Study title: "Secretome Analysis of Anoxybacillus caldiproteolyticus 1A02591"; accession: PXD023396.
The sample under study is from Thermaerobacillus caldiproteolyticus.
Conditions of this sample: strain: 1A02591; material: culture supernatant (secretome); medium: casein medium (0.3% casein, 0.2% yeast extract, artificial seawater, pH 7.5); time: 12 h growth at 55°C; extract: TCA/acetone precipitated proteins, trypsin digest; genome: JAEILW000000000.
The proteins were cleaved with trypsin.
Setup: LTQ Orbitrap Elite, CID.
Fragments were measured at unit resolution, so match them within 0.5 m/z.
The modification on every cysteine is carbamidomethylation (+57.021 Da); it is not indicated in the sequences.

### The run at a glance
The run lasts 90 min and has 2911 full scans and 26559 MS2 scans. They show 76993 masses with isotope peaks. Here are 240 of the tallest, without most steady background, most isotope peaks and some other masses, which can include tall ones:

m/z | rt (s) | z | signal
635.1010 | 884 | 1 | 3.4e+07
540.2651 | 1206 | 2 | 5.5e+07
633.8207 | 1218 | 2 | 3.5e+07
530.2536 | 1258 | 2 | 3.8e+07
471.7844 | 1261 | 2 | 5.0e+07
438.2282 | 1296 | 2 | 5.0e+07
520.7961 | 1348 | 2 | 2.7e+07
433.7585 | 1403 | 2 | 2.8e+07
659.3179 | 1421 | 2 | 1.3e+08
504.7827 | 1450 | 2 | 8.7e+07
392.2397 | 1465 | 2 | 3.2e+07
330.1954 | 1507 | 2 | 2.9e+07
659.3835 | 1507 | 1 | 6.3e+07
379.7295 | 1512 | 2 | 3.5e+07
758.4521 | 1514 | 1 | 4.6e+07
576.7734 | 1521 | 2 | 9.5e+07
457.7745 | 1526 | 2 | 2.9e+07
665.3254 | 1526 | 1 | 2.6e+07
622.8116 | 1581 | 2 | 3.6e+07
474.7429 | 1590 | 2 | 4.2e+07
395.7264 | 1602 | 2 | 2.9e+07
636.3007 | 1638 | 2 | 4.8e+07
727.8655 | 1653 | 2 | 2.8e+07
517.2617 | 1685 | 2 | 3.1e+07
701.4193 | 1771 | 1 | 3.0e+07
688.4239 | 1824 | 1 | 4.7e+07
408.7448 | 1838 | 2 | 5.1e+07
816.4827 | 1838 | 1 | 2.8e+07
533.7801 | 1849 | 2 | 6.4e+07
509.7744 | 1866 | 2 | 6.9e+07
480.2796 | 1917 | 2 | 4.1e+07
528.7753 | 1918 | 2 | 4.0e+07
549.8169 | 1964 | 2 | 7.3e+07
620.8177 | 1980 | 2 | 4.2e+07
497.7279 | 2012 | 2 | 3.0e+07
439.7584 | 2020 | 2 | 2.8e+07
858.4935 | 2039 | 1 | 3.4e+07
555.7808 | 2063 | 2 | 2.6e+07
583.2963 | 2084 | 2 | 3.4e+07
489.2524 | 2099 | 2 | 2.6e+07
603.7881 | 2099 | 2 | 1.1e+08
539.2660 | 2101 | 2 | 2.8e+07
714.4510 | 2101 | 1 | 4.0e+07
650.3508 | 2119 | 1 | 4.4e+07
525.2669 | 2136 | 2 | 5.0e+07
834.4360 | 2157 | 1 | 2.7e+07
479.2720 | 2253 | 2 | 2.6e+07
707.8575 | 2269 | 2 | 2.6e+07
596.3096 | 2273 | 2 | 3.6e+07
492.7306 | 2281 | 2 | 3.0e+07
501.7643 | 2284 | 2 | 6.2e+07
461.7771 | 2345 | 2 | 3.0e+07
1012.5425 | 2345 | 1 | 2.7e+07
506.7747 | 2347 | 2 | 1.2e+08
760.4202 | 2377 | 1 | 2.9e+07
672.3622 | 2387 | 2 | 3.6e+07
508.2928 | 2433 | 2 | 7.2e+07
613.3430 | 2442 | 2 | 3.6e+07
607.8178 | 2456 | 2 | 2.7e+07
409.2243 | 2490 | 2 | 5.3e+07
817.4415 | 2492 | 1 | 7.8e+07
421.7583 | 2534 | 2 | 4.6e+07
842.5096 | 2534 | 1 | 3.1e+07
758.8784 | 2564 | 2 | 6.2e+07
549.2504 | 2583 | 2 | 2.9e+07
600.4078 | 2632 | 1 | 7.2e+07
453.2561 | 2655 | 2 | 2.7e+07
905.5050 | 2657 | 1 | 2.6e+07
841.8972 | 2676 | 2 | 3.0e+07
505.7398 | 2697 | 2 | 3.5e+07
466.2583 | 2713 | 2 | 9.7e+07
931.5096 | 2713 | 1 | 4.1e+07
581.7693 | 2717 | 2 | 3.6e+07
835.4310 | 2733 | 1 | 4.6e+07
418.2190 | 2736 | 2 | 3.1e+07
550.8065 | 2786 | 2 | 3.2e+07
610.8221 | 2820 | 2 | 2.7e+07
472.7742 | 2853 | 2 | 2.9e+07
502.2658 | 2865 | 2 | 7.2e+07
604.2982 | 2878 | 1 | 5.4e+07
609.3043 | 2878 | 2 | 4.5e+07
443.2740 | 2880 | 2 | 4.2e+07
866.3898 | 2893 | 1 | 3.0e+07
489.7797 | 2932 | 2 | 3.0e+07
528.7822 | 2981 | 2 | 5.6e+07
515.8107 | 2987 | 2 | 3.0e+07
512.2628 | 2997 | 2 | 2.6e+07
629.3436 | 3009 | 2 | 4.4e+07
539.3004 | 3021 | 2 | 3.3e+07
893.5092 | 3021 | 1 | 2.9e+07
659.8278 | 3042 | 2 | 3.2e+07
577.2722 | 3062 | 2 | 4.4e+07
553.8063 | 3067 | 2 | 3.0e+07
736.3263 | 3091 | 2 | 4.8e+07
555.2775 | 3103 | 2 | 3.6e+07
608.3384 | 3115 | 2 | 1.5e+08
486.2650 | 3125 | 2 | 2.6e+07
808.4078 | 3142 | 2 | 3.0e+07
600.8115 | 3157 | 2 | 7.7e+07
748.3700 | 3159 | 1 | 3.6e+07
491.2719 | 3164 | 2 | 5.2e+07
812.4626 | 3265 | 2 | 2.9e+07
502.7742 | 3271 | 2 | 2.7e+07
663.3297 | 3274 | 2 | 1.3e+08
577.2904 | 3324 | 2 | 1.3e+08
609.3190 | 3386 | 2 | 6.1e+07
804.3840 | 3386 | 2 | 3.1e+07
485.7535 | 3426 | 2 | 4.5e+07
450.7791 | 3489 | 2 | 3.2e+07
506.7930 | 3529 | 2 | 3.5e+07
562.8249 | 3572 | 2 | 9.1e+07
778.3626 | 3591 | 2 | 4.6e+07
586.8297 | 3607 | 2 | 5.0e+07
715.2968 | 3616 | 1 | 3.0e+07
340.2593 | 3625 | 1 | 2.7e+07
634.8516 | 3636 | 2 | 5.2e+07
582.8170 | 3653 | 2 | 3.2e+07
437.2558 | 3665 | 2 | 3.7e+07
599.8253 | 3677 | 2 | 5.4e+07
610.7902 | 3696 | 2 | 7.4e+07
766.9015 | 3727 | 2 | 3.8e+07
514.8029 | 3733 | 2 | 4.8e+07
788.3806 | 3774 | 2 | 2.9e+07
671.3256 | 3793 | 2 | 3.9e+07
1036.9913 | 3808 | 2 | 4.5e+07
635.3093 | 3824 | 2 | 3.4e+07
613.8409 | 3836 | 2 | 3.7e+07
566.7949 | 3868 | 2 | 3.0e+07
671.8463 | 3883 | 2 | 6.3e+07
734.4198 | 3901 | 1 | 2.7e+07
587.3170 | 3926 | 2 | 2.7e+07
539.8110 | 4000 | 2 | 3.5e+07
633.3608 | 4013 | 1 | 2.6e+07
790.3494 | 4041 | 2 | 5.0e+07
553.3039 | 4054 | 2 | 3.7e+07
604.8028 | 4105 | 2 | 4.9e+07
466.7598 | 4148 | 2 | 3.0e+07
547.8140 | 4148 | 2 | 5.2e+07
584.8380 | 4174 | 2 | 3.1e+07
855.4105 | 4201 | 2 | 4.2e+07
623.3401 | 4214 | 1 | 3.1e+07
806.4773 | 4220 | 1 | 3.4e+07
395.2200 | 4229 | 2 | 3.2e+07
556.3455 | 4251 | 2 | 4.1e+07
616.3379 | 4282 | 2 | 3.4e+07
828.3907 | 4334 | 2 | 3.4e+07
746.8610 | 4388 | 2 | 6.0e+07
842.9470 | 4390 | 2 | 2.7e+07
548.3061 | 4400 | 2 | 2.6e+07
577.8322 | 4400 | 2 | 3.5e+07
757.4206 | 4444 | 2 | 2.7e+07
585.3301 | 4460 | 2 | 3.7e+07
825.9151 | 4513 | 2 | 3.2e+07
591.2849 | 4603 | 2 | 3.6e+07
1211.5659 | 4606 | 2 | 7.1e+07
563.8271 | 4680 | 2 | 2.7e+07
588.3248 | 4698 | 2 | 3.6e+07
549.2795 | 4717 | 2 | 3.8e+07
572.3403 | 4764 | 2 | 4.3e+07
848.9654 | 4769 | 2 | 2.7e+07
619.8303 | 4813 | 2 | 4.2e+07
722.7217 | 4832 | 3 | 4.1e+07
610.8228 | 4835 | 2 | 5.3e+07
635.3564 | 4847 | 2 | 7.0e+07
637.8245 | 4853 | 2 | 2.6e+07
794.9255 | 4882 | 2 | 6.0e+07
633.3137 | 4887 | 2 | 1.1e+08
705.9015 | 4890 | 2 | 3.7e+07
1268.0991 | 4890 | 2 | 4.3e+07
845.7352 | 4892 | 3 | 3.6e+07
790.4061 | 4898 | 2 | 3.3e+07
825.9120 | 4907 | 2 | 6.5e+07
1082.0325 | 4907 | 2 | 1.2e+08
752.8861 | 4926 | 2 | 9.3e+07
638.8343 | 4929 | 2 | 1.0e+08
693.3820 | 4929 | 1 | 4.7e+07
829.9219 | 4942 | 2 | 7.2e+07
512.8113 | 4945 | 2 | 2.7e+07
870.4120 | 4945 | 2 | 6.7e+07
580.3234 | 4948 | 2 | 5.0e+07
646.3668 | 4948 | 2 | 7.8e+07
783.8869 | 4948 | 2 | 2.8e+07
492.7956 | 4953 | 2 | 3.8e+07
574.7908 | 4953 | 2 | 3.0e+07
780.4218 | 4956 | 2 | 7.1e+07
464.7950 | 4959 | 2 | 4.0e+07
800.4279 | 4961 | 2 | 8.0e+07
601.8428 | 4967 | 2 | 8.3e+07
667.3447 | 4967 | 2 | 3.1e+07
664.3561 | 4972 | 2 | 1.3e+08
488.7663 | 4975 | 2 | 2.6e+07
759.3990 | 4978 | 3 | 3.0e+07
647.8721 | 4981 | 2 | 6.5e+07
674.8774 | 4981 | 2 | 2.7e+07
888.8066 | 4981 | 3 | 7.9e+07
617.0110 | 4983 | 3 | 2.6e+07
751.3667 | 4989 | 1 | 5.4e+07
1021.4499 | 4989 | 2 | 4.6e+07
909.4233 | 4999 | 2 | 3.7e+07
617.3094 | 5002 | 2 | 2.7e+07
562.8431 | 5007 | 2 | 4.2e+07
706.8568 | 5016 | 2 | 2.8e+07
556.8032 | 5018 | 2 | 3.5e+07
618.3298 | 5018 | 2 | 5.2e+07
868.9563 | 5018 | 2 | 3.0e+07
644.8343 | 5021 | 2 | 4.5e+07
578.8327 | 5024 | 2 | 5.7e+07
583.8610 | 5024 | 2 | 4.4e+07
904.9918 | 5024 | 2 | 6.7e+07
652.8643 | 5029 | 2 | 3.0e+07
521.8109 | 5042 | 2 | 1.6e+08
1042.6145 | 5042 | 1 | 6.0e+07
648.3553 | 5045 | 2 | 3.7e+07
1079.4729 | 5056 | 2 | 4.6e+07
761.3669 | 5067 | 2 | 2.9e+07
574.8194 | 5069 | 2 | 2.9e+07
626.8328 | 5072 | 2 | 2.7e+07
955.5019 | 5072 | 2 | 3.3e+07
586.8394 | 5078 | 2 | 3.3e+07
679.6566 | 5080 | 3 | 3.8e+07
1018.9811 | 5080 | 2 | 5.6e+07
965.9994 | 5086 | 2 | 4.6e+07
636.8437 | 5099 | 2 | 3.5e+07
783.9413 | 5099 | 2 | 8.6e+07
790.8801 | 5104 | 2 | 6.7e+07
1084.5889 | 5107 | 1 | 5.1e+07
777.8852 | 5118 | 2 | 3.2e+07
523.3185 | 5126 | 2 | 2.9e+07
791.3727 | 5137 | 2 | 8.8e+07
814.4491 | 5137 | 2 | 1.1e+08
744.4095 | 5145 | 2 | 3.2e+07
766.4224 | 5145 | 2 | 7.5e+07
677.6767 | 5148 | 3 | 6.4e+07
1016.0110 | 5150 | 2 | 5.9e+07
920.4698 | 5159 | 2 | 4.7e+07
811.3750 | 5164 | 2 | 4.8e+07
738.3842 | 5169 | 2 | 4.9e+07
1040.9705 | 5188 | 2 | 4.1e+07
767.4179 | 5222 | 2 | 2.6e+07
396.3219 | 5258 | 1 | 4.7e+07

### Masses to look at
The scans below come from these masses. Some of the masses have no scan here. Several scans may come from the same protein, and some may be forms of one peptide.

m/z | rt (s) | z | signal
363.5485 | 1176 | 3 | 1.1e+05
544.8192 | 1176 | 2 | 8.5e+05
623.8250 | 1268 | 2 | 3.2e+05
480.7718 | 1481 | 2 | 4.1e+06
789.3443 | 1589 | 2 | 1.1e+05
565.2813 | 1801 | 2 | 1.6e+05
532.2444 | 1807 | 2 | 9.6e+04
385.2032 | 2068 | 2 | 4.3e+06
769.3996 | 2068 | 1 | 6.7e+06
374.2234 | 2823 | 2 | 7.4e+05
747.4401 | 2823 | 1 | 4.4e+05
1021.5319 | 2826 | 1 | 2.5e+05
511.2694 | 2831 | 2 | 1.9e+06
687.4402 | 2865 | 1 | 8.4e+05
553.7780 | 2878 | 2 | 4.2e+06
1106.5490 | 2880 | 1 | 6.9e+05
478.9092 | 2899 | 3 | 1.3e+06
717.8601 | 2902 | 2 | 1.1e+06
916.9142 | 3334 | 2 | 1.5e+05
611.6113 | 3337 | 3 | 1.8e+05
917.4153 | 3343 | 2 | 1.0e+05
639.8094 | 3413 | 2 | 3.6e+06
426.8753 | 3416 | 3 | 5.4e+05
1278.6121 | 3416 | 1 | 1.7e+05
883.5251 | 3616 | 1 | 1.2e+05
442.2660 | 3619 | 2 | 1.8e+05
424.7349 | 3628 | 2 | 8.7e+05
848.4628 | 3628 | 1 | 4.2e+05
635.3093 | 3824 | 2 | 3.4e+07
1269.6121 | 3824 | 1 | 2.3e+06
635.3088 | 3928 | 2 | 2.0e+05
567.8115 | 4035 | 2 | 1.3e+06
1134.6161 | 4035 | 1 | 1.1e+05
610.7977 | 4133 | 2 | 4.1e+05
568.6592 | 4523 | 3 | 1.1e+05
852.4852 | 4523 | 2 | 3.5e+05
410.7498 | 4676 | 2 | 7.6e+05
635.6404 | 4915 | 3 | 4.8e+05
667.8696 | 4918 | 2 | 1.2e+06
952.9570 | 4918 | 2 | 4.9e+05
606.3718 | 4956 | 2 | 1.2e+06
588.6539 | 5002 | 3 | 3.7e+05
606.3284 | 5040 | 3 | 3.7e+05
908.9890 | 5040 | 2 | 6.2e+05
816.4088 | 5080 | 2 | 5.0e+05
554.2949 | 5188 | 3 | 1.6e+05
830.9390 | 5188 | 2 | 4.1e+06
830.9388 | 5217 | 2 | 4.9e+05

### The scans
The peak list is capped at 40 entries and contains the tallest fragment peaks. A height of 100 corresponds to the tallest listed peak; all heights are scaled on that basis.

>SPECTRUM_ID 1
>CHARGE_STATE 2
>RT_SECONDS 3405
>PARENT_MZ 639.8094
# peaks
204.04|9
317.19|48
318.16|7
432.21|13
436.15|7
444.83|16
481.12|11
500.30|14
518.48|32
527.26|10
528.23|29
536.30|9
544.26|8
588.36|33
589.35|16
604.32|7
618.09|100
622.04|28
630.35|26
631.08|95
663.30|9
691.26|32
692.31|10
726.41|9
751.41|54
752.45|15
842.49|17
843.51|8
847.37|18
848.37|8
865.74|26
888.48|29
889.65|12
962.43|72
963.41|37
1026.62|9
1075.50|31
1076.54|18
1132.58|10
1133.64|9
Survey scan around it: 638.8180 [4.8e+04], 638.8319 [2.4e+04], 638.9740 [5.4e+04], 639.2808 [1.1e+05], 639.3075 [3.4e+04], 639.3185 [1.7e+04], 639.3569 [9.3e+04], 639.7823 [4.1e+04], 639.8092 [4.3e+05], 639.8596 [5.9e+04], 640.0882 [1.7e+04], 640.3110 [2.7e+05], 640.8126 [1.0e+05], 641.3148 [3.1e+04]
Assignment: GGEFHYGVDIGK (prob. 0.99)
Fragment matches:
y2	204.04
y3	317.19
y4	432.21
y8++	444.83
a5	500.30
y9++	518.48
b5	528.23
y6	588.36
y6 iso1	589.35
prec-H2O++	631.08
a6	663.30
b6	691.26
b6 iso1	692.31
y7	751.41
y7 iso1	752.45
b8	847.37
b8 iso1	848.37
y8	888.48
y8 iso1	889.65
b9	962.43
b9 iso1	963.41
b10	1075.50
b10 iso1	1076.54
b11	1132.58
b11 iso1	1133.64

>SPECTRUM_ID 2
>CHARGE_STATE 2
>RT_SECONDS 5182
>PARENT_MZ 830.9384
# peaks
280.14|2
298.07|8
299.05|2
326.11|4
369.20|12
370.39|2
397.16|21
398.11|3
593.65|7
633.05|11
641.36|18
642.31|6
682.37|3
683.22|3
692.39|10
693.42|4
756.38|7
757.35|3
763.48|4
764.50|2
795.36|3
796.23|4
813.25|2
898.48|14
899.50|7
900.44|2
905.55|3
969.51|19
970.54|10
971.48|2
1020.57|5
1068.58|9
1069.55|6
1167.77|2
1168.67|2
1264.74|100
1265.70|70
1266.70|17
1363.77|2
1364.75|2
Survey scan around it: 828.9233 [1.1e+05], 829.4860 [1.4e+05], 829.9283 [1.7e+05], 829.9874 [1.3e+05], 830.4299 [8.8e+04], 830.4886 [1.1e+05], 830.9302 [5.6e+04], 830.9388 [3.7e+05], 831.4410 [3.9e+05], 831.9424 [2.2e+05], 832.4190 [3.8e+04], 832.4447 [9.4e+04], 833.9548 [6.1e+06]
Assignment: APEVPVVAAADGYVFR (prob. 0.99)
Fragment matches:
b3-H2O	280.14
b3	298.07
a4	369.20
b4	397.16
b4 iso1	398.11
y12++	633.05
y5	641.36
y5 iso1	642.31
y13++	682.37
b7	692.39
b7 iso1	693.42
y6	756.38
y6 iso1	757.35
b8	763.48
b8 iso1	764.50
y15++	795.36
y8	898.48
y8 iso1	899.50
b10	905.55
y9	969.51
y9 iso1	970.54
b11	1020.57
y10	1068.58
y10 iso1	1069.55
y11	1167.77
y12	1264.74
y12 iso1	1265.70
y13	1363.77
y13 iso1	1364.75

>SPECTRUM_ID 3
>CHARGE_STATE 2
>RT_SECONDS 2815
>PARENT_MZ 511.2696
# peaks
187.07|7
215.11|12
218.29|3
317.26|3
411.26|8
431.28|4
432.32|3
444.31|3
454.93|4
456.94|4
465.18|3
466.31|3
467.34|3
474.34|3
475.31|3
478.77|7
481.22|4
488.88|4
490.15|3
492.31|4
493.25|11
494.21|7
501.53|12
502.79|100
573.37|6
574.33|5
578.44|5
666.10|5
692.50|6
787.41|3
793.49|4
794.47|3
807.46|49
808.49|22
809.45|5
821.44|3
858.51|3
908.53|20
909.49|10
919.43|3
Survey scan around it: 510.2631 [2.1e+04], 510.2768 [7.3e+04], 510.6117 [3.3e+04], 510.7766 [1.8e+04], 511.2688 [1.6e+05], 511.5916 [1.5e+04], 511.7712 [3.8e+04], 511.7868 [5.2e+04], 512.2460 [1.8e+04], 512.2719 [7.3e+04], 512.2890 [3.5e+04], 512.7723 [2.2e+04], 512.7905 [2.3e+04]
Assignment: ITDNFNVAK (prob. 0.99)
Fragment matches:
b2	215.11
y2	218.29
y3	317.26
y4	431.28
b4	444.31
y8++	454.93
b5-H2O	573.37
y5	578.44
y6	692.50
b7-NH3	787.41
y7	807.46
y7 iso1	808.49
b8-NH3	858.51
y8	908.53
y8 iso1	909.49

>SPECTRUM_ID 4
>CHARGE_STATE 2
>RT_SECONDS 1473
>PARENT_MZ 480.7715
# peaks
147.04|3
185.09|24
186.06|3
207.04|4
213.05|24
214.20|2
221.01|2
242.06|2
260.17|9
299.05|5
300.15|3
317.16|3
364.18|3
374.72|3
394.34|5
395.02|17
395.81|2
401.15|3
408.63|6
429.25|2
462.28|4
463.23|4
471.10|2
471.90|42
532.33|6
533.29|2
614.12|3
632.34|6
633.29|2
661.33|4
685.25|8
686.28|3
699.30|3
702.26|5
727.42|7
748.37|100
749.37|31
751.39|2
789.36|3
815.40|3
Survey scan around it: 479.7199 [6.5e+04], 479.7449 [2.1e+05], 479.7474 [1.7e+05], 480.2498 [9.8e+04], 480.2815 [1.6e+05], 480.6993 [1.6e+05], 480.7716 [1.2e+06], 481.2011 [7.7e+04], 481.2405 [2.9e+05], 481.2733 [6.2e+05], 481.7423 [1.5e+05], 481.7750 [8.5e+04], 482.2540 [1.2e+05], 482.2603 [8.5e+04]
Assignment: LVSEGQTVK (prob. 0.80)
Fragment matches:
y1	147.04
a2	185.09
b2	213.05
b3	300.15
y7++	374.72
b4	429.25
prec-H2O++	471.90
y5	532.33
y5 iso1	533.29
y6	661.33
y7	748.37
y7 iso1	749.37

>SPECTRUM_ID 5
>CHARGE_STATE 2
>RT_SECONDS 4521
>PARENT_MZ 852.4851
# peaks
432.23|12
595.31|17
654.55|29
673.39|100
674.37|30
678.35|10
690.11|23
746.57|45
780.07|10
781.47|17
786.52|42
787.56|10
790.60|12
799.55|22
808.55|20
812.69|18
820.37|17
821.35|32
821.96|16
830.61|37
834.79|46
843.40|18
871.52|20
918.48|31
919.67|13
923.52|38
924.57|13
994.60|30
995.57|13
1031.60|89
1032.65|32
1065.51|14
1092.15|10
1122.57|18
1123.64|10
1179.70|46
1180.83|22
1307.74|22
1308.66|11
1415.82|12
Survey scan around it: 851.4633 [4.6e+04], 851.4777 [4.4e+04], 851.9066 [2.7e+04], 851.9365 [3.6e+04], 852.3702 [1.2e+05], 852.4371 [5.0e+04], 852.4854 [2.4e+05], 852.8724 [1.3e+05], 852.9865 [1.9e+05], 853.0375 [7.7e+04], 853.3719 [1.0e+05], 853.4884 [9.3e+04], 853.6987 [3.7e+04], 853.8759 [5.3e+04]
Assignment: VIIAGAGGAAHLPGMVAAK (prob. 0.99)
Fragment matches:
y15++	654.55
y7	673.39
y7 iso1	674.37
y16++	690.11
y17++	746.57
b10	781.47
y8	786.52
y8 iso1	787.56
prec-H2O++	843.40
b11	918.48
b11 iso1	919.67
y9	923.52
y9 iso1	924.57
y10	994.60
y10 iso1	995.57
b12	1031.60
b12 iso1	1032.65
y11	1065.51
y12	1122.57
y12 iso1	1123.64
y13	1179.70
y13 iso1	1180.83
y15	1307.74
y15 iso1	1308.66
b16	1415.82

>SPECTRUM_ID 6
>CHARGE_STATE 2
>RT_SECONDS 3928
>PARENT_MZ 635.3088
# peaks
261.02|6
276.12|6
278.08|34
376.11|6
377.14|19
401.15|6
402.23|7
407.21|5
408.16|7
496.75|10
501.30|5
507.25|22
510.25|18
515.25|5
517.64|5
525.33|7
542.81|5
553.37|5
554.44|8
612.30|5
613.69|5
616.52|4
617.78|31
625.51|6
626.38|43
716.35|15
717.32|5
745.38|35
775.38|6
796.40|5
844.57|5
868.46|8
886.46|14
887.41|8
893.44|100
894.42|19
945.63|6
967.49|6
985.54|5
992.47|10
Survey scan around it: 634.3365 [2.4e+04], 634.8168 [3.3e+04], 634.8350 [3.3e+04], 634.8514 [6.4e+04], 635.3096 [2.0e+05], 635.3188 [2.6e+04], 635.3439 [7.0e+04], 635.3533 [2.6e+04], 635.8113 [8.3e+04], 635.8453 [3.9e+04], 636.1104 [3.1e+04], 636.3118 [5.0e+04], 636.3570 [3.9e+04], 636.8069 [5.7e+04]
Assignment: YNVPIEYDTR (prob. 0.99)
Fragment matches:
b2-NH3	261.02
y2	276.12
b2	278.08
b3	377.14
y8++	496.75
prec-H2O++	626.38
b6	716.35
b6 iso1	717.32
y6	796.40
y7	893.44
y7 iso1	894.42
y8	992.47

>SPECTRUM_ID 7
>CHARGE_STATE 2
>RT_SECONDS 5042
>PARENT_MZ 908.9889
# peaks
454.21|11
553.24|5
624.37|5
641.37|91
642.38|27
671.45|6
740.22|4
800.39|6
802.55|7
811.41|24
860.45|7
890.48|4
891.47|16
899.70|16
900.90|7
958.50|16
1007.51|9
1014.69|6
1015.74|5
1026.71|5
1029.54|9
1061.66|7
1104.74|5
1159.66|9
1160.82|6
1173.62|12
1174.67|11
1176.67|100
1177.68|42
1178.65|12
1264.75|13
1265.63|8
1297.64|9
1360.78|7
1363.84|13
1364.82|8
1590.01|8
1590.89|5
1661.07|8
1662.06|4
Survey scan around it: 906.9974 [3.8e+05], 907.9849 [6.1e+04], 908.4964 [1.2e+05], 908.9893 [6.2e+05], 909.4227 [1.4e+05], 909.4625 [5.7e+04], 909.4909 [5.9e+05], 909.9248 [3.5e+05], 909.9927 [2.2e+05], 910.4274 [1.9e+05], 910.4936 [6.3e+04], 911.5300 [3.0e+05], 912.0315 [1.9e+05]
Relative to scan 2, the neutral mass is about 156.10 Da heavier. Recurring here: that scan's y5, y12 and y13. Moved by the same mass: scan 2's b3 to 454.21 (b4 here), b4 to 553.24 (b5 here), b10 to 1061.66 (b11 here), b11 to 1176.67 (b12 here).
Assignment: RAPEVPVVAAADGYVFR (prob. 0.90)
Fragment matches:
b4	454.21
b5	553.24
y5-NH3	624.37
y5	641.37
y5 iso1	642.38
b11	1061.66
b12-NH3	1159.66
b12-NH3 iso1	1160.82
b12	1176.67
b12 iso1	1177.68
y12	1264.75
y12 iso1	1265.63
y13	1363.84
y13 iso1	1364.82
y15	1590.01
y15 iso1	1590.89
y16	1661.07
y16 iso1	1662.06

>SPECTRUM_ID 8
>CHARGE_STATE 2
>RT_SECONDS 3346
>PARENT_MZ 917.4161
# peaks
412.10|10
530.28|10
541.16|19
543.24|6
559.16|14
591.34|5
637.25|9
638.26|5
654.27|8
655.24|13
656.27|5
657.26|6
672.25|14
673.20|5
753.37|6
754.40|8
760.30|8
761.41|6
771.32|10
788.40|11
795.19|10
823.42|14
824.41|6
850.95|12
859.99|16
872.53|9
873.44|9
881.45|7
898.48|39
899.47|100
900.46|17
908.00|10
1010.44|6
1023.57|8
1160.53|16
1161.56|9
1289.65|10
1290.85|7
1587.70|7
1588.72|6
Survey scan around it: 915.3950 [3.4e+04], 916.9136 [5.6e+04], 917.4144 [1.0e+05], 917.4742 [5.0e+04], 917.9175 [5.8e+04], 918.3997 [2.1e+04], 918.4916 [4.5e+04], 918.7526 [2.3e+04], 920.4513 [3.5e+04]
Assignment: DENGKEHTVWFEDAR isolated at M+1 (prob. 0.99)
Fragment matches:
y5	637.25
b6-H2O	655.24
b11++	672.25
y13++	795.19
y6	823.42
y6 iso1	824.41
prec-H2O++	908.00
b9	1010.44
y8	1023.57
y9	1160.53
y9 iso1	1161.56
y10	1289.65
y10 iso1	1290.85
b13	1587.70

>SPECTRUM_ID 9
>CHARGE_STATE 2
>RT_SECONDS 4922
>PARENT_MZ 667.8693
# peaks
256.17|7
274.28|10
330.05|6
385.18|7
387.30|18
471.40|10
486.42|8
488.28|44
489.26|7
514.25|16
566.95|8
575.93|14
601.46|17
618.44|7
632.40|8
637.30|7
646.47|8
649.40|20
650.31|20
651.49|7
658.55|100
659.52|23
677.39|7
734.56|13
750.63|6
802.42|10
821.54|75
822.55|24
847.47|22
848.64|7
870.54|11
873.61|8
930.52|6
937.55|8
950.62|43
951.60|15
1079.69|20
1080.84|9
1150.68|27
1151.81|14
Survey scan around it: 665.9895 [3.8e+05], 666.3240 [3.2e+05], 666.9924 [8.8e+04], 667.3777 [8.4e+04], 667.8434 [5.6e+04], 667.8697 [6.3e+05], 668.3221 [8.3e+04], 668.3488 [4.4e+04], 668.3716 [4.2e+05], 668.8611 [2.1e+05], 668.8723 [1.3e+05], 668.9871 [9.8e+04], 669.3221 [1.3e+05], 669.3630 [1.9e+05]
Assignment: LAAEEYGLTIVR (prob. 0.99)
Fragment matches:
y2	274.28
y6++	330.05
b4	385.18
y3	387.30
y4-NH3	471.40
y4	488.28
y4 iso1	489.26
b5	514.25
y10-H2O++	566.95
y10++	575.93
y5	601.46
a6	649.40
y6	658.55
y6 iso1	659.52
b6	677.39
y7	821.54
y7 iso1	822.55
b8	847.47
b8 iso1	848.64
b9-H2O	930.52
y8	950.62
y8 iso1	951.60
y9	1079.69
y9 iso1	1080.84
y10	1150.68
y10 iso1	1151.81

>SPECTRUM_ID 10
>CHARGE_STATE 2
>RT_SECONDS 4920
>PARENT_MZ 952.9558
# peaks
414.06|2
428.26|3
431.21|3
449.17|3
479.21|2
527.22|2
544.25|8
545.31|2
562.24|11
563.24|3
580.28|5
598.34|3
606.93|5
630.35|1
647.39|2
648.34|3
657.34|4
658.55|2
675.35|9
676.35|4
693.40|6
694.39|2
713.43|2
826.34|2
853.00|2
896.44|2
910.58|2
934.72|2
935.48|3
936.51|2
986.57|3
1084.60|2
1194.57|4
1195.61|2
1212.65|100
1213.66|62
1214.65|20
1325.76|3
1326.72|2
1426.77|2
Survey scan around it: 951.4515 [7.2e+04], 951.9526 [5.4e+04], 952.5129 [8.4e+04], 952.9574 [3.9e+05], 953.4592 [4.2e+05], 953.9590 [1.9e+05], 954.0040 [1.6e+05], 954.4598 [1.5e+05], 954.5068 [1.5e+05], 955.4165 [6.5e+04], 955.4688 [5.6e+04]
Assignment: ISYDTIPECIDAVSHGK (prob. 0.99)
Fragment matches:
y4	428.26
b4	479.21
b5-H2O	562.24
b5	580.28
y6	598.34
y11++	606.93
b6-H2O	675.35
b6	693.40
b6 iso1	694.39
y7	713.43
y16++	896.44
y9	986.57
y11-H2O	1194.57
y11	1212.65
y11 iso1	1213.66
y12	1325.76
y12 iso1	1326.72

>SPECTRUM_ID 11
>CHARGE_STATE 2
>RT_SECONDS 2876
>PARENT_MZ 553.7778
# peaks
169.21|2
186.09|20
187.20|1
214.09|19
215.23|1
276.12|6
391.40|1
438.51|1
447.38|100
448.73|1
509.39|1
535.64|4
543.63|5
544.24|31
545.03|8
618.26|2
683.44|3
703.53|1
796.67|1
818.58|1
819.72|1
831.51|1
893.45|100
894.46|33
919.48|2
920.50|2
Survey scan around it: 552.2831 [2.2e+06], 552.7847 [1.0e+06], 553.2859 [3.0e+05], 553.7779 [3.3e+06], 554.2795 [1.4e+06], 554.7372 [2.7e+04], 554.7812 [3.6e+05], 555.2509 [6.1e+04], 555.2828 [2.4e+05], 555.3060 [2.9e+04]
Relative to scan 6, this peptide measures about 163.06 Da lighter. Shared peaks include that scan's y2 and y7. Shifted by that mass: that scan's b3 to 214.09 (b2 here).
Assignment: NVPIEYDTR (prob. 0.99)
Fragment matches:
a2	186.09
b2	214.09
y2	276.12
y7++	447.38
b5-H2O	535.64
y5	683.44
b7	831.51
y7	893.45
y7 iso1	894.46

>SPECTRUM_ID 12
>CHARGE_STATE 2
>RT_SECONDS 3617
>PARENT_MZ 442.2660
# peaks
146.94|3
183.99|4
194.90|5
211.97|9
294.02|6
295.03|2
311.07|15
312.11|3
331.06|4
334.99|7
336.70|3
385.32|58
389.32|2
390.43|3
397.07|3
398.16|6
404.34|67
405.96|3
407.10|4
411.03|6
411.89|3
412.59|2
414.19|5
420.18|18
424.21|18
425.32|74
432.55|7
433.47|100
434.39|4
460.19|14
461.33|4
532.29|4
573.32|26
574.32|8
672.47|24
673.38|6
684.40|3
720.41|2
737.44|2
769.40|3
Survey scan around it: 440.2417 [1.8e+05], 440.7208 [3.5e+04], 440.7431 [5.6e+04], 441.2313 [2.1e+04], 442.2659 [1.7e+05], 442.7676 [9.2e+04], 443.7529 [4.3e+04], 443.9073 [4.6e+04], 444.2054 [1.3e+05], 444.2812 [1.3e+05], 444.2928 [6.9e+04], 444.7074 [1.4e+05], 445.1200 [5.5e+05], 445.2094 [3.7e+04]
Assignment: NPVIEALK (prob. 0.99)
Fragment matches:
y1	146.94
a2	183.99
b2-NH3	194.90
b2	211.97
b3-NH3	294.02
b3	311.07
y3	331.06
y6++	336.70
y7++	385.32
b4-NH3	407.10
b4	424.21
prec-H2O++	433.47
y4	460.19
y4 iso1	461.33
y5	573.32
y5 iso1	574.32
y6	672.47
y6 iso1	673.38
b7-NH3	720.41
b7	737.44
y7	769.40

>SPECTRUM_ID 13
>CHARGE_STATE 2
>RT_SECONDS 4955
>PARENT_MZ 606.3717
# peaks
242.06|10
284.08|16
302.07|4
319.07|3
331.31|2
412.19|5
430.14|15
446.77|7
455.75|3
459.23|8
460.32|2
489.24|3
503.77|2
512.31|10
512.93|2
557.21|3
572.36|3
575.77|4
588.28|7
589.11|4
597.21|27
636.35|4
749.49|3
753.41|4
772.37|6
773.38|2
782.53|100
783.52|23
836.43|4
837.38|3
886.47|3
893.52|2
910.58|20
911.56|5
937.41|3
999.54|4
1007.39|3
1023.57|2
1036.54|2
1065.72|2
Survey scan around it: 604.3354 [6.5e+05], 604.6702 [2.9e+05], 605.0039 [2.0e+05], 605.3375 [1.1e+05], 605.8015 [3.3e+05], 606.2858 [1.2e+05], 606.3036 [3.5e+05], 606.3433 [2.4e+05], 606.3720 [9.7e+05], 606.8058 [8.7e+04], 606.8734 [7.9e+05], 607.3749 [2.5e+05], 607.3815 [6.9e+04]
Assignment: STIQPIIQLAK (prob. 0.99)
Fragment matches:
b3-H2O	284.08
b3	302.07
y3	331.31
b4-H2O	412.19
b4	430.14
y8++	455.75
y4	459.23
y4 iso1	460.32
y9++	512.31
y5	572.36
prec-H2O++	597.21
b7	753.41
y7	782.53
y7 iso1	783.52
y8-NH3	893.52
y8	910.58
y8 iso1	911.56
y9	1023.57
b10	1065.72

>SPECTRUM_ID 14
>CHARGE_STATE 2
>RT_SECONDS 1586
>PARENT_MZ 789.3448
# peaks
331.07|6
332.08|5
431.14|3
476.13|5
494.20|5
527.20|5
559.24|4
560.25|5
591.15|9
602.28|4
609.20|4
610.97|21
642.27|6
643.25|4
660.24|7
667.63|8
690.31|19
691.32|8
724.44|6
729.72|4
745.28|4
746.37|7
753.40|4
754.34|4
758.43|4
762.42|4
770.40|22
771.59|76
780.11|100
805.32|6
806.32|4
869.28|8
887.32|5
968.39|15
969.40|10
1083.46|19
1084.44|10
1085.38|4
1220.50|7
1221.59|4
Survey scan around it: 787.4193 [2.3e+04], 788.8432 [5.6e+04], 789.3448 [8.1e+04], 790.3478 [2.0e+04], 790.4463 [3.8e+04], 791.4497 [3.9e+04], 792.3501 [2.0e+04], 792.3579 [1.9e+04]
Assignment: ENIHDYDYNHTR isolated at M+1 (prob. 0.99)
Fragment matches:
b4-H2O	476.13
b4	494.20
y4	527.20
b5-H2O	591.15
b5	609.20
y9++	610.97
y10++	667.63
y5	690.31
y5 iso1	691.32
y11++	724.44
b6-H2O	754.34
prec-H2O++	780.11
y6	805.32
y6 iso1	806.32
b7-H2O	869.28
b7	887.32
y7	968.39
y7 iso1	969.40
y8	1083.46
y8 iso1	1084.44
y9	1220.50
y9 iso1	1221.59

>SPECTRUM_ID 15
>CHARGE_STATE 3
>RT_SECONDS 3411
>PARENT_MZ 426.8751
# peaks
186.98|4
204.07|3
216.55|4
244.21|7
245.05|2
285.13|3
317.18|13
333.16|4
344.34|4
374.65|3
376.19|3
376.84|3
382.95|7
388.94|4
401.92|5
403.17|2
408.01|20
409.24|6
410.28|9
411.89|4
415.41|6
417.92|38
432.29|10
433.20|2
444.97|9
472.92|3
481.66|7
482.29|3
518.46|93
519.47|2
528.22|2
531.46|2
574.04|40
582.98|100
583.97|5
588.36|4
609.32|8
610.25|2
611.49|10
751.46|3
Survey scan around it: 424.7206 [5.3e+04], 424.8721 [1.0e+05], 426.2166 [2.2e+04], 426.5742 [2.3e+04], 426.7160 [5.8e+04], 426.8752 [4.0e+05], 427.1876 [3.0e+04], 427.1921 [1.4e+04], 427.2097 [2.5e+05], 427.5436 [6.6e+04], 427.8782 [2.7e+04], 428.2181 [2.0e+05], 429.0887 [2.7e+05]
The same neutral mass as scan 1, in a different charge state and at about the same time. Recurring here: scan 1's b5, y2, y3, y4, y6, y7, y8++ and y9++.
Assignment: GGEFHYGVDIGK (prob. 0.99)
Fragment matches:
y2	204.07
b3	244.21
y3	317.18
b7++	374.65
y7++	376.19
y11+++	408.01
y4	432.29
y4 iso1	433.20
y8++	444.97
y9++	518.46
b5	528.22
y5	531.46
y10-H2O++	574.04
y10++	582.98
y6	588.36
y11++	611.49
y7	751.46

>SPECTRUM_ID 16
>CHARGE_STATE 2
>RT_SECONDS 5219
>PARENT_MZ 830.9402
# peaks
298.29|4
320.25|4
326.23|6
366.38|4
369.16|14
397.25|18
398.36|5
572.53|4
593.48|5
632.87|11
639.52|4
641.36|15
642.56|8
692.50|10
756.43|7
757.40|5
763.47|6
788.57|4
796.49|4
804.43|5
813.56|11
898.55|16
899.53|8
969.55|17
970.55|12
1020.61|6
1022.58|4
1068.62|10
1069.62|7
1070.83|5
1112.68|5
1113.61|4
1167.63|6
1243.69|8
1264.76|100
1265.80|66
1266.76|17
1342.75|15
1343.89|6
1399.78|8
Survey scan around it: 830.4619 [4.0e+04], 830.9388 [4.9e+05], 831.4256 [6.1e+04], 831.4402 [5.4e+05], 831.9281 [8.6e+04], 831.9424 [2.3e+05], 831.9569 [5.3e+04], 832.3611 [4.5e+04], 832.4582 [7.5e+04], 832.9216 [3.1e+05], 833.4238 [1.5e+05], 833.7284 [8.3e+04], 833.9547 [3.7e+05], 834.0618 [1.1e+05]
Same precursor as scan 2. The peaks in common include that scan's y5, y6, y8, y9, y10, y11, y12 and y12++.
Assignment: APEVPVVAAADGYVFR (prob. 0.99)
Fragment matches:
b3	298.29
a4	369.16
b4	397.25
b4 iso1	398.36
b6	593.48
y12++	632.87
y5	641.36
b7	692.50
y6	756.43
b8	763.47
y8	898.55
y8 iso1	899.53
y9	969.55
y9 iso1	970.55
b11	1020.61
y10	1068.62
y10 iso1	1069.62
y11	1167.63
y12	1264.76
y12 iso1	1265.80

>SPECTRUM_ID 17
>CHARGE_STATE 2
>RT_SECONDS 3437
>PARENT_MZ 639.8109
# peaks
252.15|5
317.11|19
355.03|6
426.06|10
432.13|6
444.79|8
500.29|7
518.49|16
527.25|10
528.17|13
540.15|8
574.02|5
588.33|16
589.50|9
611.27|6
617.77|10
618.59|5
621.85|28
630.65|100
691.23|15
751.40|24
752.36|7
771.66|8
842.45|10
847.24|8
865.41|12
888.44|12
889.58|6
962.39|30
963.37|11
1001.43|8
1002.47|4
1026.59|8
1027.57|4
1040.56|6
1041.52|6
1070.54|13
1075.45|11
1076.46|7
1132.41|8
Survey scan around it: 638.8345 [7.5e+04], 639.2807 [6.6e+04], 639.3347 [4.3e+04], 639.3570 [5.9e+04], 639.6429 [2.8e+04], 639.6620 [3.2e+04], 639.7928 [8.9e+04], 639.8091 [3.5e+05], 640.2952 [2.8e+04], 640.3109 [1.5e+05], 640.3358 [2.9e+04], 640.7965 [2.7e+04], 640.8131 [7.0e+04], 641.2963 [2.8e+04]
The same precursor as scan 1. Shared peaks include that scan's b11, y3, y4, y6, y7, y8, y8++ and y9++.
Assignment: GGEFHYGVDIGK (prob. 0.99)
Fragment matches:
y3	317.11
y4	432.13
y8++	444.79
a5	500.29
y9++	518.49
b5	528.17
y6	588.33
y11++	611.27
prec-H2O++	630.65
b6	691.23
y7	751.40
y7 iso1	752.36
b8	847.24
y8	888.44
y8 iso1	889.58
b9	962.39
b9 iso1	963.37
b10	1075.45
b10 iso1	1076.46
b11	1132.41

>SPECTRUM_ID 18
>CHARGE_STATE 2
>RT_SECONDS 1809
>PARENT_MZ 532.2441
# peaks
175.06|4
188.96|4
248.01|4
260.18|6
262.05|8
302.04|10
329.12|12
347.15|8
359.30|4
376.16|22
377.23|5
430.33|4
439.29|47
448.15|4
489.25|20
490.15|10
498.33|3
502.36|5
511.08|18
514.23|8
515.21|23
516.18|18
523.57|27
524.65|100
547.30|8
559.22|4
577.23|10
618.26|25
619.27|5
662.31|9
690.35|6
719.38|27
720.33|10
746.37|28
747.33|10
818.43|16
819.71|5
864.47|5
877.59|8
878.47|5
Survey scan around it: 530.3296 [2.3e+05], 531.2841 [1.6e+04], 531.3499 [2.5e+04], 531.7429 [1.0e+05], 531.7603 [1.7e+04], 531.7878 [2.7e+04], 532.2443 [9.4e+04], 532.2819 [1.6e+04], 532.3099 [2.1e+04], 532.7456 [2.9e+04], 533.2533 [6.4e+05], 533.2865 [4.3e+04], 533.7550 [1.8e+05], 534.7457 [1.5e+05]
Assignment: unidentified

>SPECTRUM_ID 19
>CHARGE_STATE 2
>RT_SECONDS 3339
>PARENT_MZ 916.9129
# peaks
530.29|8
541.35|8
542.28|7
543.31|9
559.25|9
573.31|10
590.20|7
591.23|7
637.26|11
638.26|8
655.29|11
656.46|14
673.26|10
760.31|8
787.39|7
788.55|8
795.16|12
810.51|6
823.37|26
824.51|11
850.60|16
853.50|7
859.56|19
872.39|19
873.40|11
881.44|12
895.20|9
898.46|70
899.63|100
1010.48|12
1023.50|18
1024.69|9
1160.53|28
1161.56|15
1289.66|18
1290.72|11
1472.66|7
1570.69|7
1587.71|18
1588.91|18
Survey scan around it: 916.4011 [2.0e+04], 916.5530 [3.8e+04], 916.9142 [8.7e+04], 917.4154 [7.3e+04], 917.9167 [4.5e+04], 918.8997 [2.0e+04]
Assignment: DENGKEHTVWFEDAR (prob. 0.99)
Fragment matches:
y5	637.26
b6-H2O	655.29
b6	673.26
y13++	795.16
b7	810.51
y6	823.37
y6 iso1	824.51
y14-H2O++	850.60
y14++	859.56
b9	1010.48
y8	1023.50
y8 iso1	1024.69
y9	1160.53
y9 iso1	1161.56
y10	1289.66
y10 iso1	1290.72
b12	1472.66
b13	1587.71

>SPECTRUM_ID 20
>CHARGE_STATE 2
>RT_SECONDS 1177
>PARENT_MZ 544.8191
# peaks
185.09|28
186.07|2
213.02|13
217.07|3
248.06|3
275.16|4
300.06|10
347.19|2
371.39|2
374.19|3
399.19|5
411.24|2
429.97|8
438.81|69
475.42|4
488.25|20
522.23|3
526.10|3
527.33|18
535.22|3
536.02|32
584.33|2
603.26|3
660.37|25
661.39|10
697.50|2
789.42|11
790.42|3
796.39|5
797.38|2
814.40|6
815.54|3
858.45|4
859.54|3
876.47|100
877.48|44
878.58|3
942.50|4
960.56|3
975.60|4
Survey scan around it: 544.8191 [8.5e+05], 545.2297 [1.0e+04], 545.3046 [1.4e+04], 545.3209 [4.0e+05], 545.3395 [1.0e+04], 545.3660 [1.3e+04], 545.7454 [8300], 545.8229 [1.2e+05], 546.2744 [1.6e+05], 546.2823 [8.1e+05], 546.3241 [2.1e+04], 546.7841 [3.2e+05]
Assignment: LVSEGQTVKK (prob. 0.99)
Fragment matches:
a2	185.09
b2	213.02
y2	275.16
b3	300.06
y3	374.19
b4-H2O	411.24
y8-H2O++	429.97
y8++	438.81
y4	475.42
y9++	488.25
prec-H2O++	536.02
y5	603.26
y6	660.37
y6 iso1	661.39
y7	789.42
y7 iso1	790.42
b8-H2O	796.39
b8	814.40
b8 iso1	815.54
y8-H2O	858.45
y8-H2O iso1	859.54
y8	876.47
y8 iso1	877.48
b9	942.50
y9	975.60

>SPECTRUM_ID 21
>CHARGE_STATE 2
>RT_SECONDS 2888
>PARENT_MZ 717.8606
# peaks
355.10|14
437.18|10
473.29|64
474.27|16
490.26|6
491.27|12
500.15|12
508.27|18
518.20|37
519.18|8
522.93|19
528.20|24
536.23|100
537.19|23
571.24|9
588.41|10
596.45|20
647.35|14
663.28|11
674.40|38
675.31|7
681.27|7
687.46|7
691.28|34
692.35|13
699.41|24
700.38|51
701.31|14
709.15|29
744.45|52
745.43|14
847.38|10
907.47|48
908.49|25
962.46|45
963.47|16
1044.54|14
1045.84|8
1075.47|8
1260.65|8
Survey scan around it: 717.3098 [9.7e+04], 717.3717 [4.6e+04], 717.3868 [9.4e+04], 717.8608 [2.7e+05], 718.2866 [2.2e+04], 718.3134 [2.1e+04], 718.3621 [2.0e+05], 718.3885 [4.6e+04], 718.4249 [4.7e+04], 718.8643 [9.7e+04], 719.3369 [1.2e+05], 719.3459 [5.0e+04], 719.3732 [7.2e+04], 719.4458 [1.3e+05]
Against scan 17, this peptide measures about 156.10 Da heavier. Recurring here: that scan's b5, b6, b8, b9 and b10. Moved by the same mass: scan 17's y3 to 473.29 (y4 here), y4 to 588.41 (y5 here), y6 to 744.45 (y7 here), y7 to 907.47 (y8 here), y8 to 1044.54 (y9 here).
Assignment: GGEFHYGVDIGKR (prob. 0.99)
Fragment matches:
y4	473.29
y4 iso1	474.27
a5	500.15
y9++	522.93
b5	528.20
y5-NH3	571.24
y5	588.41
y10++	596.45
a6	663.28
y6	687.46
b6	691.28
b6 iso1	692.35
prec-H2O++	709.15
y7	744.45
y7 iso1	745.43
b8	847.38
y8	907.47
y8 iso1	908.49
b9	962.46
b9 iso1	963.47
y9	1044.54
b10	1075.47
b12	1260.65

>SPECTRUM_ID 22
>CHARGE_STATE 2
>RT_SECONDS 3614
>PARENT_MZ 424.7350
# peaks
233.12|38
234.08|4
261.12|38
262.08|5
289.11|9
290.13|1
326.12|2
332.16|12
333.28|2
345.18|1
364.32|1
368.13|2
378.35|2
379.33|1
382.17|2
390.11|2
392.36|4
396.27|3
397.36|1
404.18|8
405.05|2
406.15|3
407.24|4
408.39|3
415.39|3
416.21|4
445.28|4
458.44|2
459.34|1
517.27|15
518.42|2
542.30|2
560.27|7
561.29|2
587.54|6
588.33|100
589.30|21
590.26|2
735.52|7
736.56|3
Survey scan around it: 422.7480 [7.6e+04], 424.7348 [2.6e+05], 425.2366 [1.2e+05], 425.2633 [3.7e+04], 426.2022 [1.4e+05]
Assignment: IFALDNR (prob. 0.99)
Fragment matches:
a2	233.12
b2	261.12
y2	289.11
b3	332.16
y3	404.18
y3 iso1	405.05
b4	445.28
y4	517.27
y4 iso1	518.42
b5	560.27
b5 iso1	561.29
y5	588.33
y5 iso1	589.30
y6	735.52
y6 iso1	736.56

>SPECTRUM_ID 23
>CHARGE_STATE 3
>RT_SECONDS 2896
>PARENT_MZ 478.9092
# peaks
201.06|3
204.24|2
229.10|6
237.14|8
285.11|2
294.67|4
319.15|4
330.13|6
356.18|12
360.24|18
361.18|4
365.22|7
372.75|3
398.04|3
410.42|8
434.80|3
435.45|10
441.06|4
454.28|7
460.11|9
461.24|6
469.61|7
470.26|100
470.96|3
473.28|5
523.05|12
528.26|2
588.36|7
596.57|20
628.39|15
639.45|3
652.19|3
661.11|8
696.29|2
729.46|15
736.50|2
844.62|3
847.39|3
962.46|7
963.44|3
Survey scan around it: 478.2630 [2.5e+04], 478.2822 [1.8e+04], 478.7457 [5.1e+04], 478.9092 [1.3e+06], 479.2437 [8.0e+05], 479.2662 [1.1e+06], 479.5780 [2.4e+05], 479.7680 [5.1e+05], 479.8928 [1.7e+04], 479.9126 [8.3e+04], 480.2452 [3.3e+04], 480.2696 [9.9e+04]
The same neutral mass as scan 21, at another charge and at about the same time. Recurring here: scan 21's b5, b8, b9, y5, y9++ and y10++.
Assignment: GGEFHYGVDIGKR (prob. 0.99)
Fragment matches:
y4++	237.14
y2-H2O	285.11
y5++	294.67
y3	360.24
y3 iso1	361.18
y7++	372.75
y12+++	460.11
y9++	523.05
b5	528.26
y5	588.36
y10++	596.57
y11++	661.11
b8	847.39
b9	962.46
b9 iso1	963.44

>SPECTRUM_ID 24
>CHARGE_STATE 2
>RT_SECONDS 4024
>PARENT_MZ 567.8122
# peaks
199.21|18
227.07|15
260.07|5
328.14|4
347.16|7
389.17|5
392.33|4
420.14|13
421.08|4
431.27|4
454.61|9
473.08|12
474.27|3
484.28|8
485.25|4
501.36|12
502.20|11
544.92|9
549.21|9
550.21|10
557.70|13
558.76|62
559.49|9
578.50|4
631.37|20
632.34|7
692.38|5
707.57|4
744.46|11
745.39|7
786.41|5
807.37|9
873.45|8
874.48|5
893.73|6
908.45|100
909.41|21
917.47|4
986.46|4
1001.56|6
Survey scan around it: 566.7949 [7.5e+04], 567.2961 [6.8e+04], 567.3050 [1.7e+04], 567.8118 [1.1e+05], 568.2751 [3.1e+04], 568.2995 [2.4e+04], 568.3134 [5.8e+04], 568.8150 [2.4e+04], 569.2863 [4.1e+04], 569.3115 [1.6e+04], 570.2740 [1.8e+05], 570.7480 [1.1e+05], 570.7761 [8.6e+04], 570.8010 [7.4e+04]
Against scan 3, the neutral mass is about 113.09 Da heavier. Recurring here: scan 3's y4, y5, y6, y7, y8 and y8++. Shifted by that mass: scan 3's b2 to 328.14 (b3 here).
Assignment: LITDNFNVAK (prob. 0.99)
Fragment matches:
a2	199.21
b2	227.07
b3	328.14
y4	431.27
y8++	454.61
prec-H2O++	558.76
y5	578.50
y6	692.38
y7	807.37
y8	908.45
y8 iso1	909.41
b8	917.47

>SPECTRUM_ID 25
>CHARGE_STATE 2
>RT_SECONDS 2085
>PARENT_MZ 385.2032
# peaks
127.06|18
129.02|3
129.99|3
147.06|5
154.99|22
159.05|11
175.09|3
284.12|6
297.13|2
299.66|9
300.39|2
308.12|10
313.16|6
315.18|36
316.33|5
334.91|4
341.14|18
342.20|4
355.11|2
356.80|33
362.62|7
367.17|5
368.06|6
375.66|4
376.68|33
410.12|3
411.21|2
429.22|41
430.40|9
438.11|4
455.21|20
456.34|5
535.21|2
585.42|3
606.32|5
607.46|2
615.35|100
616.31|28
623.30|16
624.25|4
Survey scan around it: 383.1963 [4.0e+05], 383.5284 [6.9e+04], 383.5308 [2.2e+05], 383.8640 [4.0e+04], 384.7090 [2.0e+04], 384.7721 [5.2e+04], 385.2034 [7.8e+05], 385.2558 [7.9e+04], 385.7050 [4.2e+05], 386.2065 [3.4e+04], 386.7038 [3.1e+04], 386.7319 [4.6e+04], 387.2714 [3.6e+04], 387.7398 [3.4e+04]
Assignment: GPWNPAK (prob. 0.99)
Fragment matches:
a2	127.06
y1-H2O	129.02
y1-NH3	129.99
y1	147.06
b2	154.99
immonium W	159.05
y3-H2O	297.13
y5++	308.12
a3	313.16
y3	315.18
b3	341.14
y6++	356.80
y4	429.22
y4 iso1	430.40
b4-NH3	438.11
b4	455.21
b4 iso1	456.34
b5-NH3	535.21
b6-NH3	606.32
b6-NH3 iso1	607.46
y5	615.35
y5 iso1	616.31
b6	623.30
b6 iso1	624.25

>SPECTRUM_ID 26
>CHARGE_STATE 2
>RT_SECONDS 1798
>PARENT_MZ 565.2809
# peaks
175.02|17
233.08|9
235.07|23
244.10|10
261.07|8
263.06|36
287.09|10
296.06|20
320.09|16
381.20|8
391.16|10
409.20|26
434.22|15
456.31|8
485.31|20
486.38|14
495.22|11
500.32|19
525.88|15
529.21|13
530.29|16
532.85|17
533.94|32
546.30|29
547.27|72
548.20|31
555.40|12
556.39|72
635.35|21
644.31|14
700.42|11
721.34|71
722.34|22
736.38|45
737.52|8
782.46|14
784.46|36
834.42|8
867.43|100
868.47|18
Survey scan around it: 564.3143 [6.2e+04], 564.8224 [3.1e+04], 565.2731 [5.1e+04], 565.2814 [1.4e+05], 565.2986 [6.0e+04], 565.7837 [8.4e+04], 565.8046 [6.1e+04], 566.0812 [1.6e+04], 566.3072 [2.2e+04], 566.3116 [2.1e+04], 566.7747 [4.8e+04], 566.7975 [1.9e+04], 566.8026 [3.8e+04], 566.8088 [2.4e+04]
Assignment: VYMTSTSAAAK (prob. 0.80)
Fragment matches:
a2	235.07
b2	263.06
y9++	434.22
b4	495.22
y6-H2O	530.29
prec-H2O++	556.39
y7	635.35
y8	736.38
y8 iso1	737.52
y9	867.43
y9 iso1	868.47

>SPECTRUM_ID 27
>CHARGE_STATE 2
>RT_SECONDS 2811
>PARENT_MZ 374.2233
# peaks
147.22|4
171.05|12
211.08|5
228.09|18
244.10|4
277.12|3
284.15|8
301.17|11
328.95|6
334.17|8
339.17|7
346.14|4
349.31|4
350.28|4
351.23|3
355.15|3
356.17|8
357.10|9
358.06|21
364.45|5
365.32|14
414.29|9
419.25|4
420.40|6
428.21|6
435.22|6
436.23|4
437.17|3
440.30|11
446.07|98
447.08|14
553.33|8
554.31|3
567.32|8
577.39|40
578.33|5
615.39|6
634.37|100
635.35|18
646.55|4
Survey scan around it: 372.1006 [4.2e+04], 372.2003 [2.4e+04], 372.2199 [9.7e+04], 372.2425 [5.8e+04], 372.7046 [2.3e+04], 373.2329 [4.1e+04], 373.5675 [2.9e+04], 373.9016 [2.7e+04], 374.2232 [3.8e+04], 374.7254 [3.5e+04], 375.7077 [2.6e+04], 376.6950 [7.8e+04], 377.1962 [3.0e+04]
Assignment: IGYLGPK (prob. 0.99)
Fragment matches:
y1	147.22
b2	171.05
y2	244.10
y3-NH3	284.15
y3	301.17
b3	334.17
prec-H2O++	365.32
y4	414.29
a4	419.25
y5	577.39
y5 iso1	578.33
y6	634.37
y6 iso1	635.35

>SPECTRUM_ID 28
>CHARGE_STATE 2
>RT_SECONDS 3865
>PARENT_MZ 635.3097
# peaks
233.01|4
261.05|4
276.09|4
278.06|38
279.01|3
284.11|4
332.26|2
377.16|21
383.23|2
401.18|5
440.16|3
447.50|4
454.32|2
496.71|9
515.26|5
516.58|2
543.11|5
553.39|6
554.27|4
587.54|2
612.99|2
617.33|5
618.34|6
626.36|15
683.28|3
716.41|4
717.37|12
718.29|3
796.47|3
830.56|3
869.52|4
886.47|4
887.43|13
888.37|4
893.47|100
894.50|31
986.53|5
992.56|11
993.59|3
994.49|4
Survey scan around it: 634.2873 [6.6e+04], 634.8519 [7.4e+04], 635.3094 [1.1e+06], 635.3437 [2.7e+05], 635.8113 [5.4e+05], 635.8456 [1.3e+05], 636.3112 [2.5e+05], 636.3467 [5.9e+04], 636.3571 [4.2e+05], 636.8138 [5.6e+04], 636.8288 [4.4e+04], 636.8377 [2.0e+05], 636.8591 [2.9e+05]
Same precursor as scan 6. Shared peaks include scan 6's b2, b3, b6, y2, y6, y7, y8 and y8++.
Assignment: YNVPIEYDTR (prob. 0.99)
Fragment matches:
b2-NH3	261.05
y2	276.09
b2	278.06
b3	377.16
y8++	496.71
prec-H2O++	626.36
y5	683.28
b6	716.41
y6	796.47
y7	893.47
y7 iso1	894.50
y8	992.56
y8 iso1	993.59
b8	994.49

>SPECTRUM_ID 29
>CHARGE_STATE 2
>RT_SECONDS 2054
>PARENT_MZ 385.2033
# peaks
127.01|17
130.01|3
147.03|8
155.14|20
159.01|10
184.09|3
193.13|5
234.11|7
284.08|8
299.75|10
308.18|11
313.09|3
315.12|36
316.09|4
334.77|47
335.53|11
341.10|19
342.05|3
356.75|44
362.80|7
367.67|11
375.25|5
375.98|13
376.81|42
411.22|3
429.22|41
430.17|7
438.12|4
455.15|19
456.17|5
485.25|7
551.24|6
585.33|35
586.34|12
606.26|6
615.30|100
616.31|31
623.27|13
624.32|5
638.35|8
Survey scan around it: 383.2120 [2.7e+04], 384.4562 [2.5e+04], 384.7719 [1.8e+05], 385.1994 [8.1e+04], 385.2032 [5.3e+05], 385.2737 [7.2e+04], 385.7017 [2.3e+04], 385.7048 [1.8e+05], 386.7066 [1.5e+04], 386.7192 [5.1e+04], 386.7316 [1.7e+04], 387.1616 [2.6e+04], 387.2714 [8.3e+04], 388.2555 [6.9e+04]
Same precursor as scan 25. Shared peaks include scan 25's b4, b6, y1, y3, y4, y5, y5++ and y6++.
Assignment: GPWNPAK (prob. 0.99)
Fragment matches:
a2	127.01
y1-NH3	130.01
y1	147.03
b2	155.14
immonium W	159.01
y5++	308.18
a3	313.09
y3	315.12
b3	341.10
y6++	356.75
prec-H2O++	375.98
y4-H2O	411.22
y4	429.22
y4 iso1	430.17
b4-NH3	438.12
b4	455.15
b4 iso1	456.17
b6-NH3	606.26
y5	615.30
y5 iso1	616.31
b6	623.27
b6 iso1	624.32

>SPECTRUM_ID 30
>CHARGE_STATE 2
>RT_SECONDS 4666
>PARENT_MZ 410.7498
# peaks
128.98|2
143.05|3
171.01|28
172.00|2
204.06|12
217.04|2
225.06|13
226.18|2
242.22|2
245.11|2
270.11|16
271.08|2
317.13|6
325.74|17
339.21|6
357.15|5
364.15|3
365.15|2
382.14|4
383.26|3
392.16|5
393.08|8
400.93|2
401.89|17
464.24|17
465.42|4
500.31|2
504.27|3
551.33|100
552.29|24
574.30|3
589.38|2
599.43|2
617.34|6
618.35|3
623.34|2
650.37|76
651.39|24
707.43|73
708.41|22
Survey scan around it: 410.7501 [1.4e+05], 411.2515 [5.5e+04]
Assignment: none found

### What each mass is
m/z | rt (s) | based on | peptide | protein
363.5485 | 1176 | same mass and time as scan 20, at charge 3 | LVSEGQTVKK | Peptidoglycan hydrolase CwlO-like protein (A0A7V9Z826)
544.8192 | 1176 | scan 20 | LVSEGQTVKK | Peptidoglycan hydrolase CwlO-like protein (A0A7V9Z826)
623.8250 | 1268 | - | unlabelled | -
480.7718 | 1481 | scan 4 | LVSEGQTVK (uncertain) | Peptidoglycan hydrolase CwlO-like protein (A0A7V9Z826), if the peptide is right
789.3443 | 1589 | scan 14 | ENIHDYDYNHTR isolated at M+1 | pheA
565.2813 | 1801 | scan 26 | VYMTSTSAAAK (uncertain) | pheA, if the peptide is right
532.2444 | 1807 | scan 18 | unlabelled | -
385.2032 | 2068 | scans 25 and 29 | GPWNPAK | Peptidoglycan hydrolase CwlO-like protein (A0A7V9Z826)
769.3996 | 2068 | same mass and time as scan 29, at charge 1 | GPWNPAK | Peptidoglycan hydrolase CwlO-like protein (A0A7V9Z826)
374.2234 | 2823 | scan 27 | IGYLGPK | pheA
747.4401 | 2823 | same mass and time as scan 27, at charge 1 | IGYLGPK | pheA
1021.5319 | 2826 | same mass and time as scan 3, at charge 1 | ITDNFNVAK | Spore germination protein (A0A7V9ZAC4)
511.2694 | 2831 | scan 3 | ITDNFNVAK | Spore germination protein (A0A7V9ZAC4)
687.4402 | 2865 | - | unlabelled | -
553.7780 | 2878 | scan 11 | NVPIEYDTR | Spore germination protein (A0A7V9ZAC4)
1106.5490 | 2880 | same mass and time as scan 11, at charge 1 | NVPIEYDTR | Spore germination protein (A0A7V9ZAC4)
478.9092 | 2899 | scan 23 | GGEFHYGVDIGKR | Peptidoglycan hydrolase CwlO-like protein (A0A7V9Z826)
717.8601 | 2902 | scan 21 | GGEFHYGVDIGKR | Peptidoglycan hydrolase CwlO-like protein (A0A7V9Z826)
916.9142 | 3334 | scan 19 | DENGKEHTVWFEDAR | Spore germination protein (A0A7V9ZAC4)
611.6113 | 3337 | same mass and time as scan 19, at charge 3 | DENGKEHTVWFEDAR | Spore germination protein (A0A7V9ZAC4)
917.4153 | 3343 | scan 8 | DENGKEHTVWFEDAR isolated at M+1 | Spore germination protein (A0A7V9ZAC4)
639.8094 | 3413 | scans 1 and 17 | GGEFHYGVDIGK | Peptidoglycan hydrolase CwlO-like protein (A0A7V9Z826)
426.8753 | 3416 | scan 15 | GGEFHYGVDIGK | Peptidoglycan hydrolase CwlO-like protein (A0A7V9Z826)
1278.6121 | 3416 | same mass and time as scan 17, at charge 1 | GGEFHYGVDIGK | Peptidoglycan hydrolase CwlO-like protein (A0A7V9Z826)
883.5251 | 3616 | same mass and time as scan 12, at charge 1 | NPVIEALK | 23S rRNA (Guanosine2251-2'-O)-methyltransferase (A0A7V9ZAB2)
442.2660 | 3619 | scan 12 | NPVIEALK | 23S rRNA (Guanosine2251-2'-O)-methyltransferase (A0A7V9ZAB2)
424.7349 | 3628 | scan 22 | IFALDNR | 3'-5' exoribonuclease (A0A7W0BYQ2)
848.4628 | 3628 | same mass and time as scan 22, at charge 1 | IFALDNR | 3'-5' exoribonuclease (A0A7W0BYQ2)
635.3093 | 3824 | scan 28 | YNVPIEYDTR | Spore germination protein (A0A7V9ZAC4)
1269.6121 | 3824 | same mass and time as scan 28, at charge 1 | YNVPIEYDTR | Spore germination protein (A0A7V9ZAC4)
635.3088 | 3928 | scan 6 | YNVPIEYDTR | Spore germination protein (A0A7V9ZAC4)
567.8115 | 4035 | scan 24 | LITDNFNVAK | Spore germination protein (A0A7V9ZAC4)
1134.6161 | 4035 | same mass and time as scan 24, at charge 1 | LITDNFNVAK | Spore germination protein (A0A7V9ZAC4)
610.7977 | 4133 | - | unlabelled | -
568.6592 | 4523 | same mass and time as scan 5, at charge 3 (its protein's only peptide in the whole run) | VIIAGAGGAAHLPGMVAAK | purE (rests on one peptide)
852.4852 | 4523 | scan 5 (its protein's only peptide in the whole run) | VIIAGAGGAAHLPGMVAAK | purE (rests on one peptide)
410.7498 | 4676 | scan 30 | unlabelled | -
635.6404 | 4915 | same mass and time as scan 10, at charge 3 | ISYDTIPECIDAVSHGK | pheA
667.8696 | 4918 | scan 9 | LAAEEYGLTIVR | pheA
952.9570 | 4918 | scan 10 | ISYDTIPECIDAVSHGK | pheA
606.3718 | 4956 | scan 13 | STIQPIIQLAK | 23S rRNA (Guanosine2251-2'-O)-methyltransferase (A0A7V9ZAB2)
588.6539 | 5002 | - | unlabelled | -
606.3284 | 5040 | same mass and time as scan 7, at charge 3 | RAPEVPVVAAADGYVFR | Peptidoglycan hydrolase CwlO-like protein (A0A7V9Z826)
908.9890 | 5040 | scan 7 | RAPEVPVVAAADGYVFR | Peptidoglycan hydrolase CwlO-like protein (A0A7V9Z826)
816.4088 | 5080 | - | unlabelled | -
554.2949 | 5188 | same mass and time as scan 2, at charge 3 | APEVPVVAAADGYVFR | Peptidoglycan hydrolase CwlO-like protein (A0A7V9Z826)
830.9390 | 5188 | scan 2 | APEVPVVAAADGYVFR | Peptidoglycan hydrolase CwlO-like protein (A0A7V9Z826)
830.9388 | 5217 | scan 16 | APEVPVVAAADGYVFR | Peptidoglycan hydrolase CwlO-like protein (A0A7V9Z826)

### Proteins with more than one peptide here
- Scans 1, 2, 7, 15, 16, 17, 20, 21, 23, 25 and 29: 6 peptides of Peptidoglycan hydrolase CwlO-like protein (HNR31_002572, A0A7V9Z826, Thermaerobacillus caldiproteolyticus). These scans cover residues 329-357, 390-399 and 424-430 of its 442 residues. Scan 4 may belong here too.
- Scans 3, 6, 8, 11, 19, 24 and 28: 5 peptides of Spore germination protein (HNR31_003768, A0A7V9ZAC4, Thermaerobacillus caldiproteolyticus). These scans cover residues 353-362, 372-386 and 418-427 of its 428 residues.
- Scans 9, 10, 14 and 27: 4 peptides of Prephenate dehydratase (pheA, A0A7V9Z454, Thermaerobacillus caldiproteolyticus). These scans cover residues 4-10, 28-44 and 154-177 of its 283 residues. Scan 26 may belong here too.
- Scans 12 and 13: 2 peptides of 23S rRNA (Guanosine2251-2'-O)-methyltransferase (HNR31_003602, A0A7V9ZAB2, Thermaerobacillus caldiproteolyticus). These scans cover residues 8-15 and 32-42 of its 245 residues.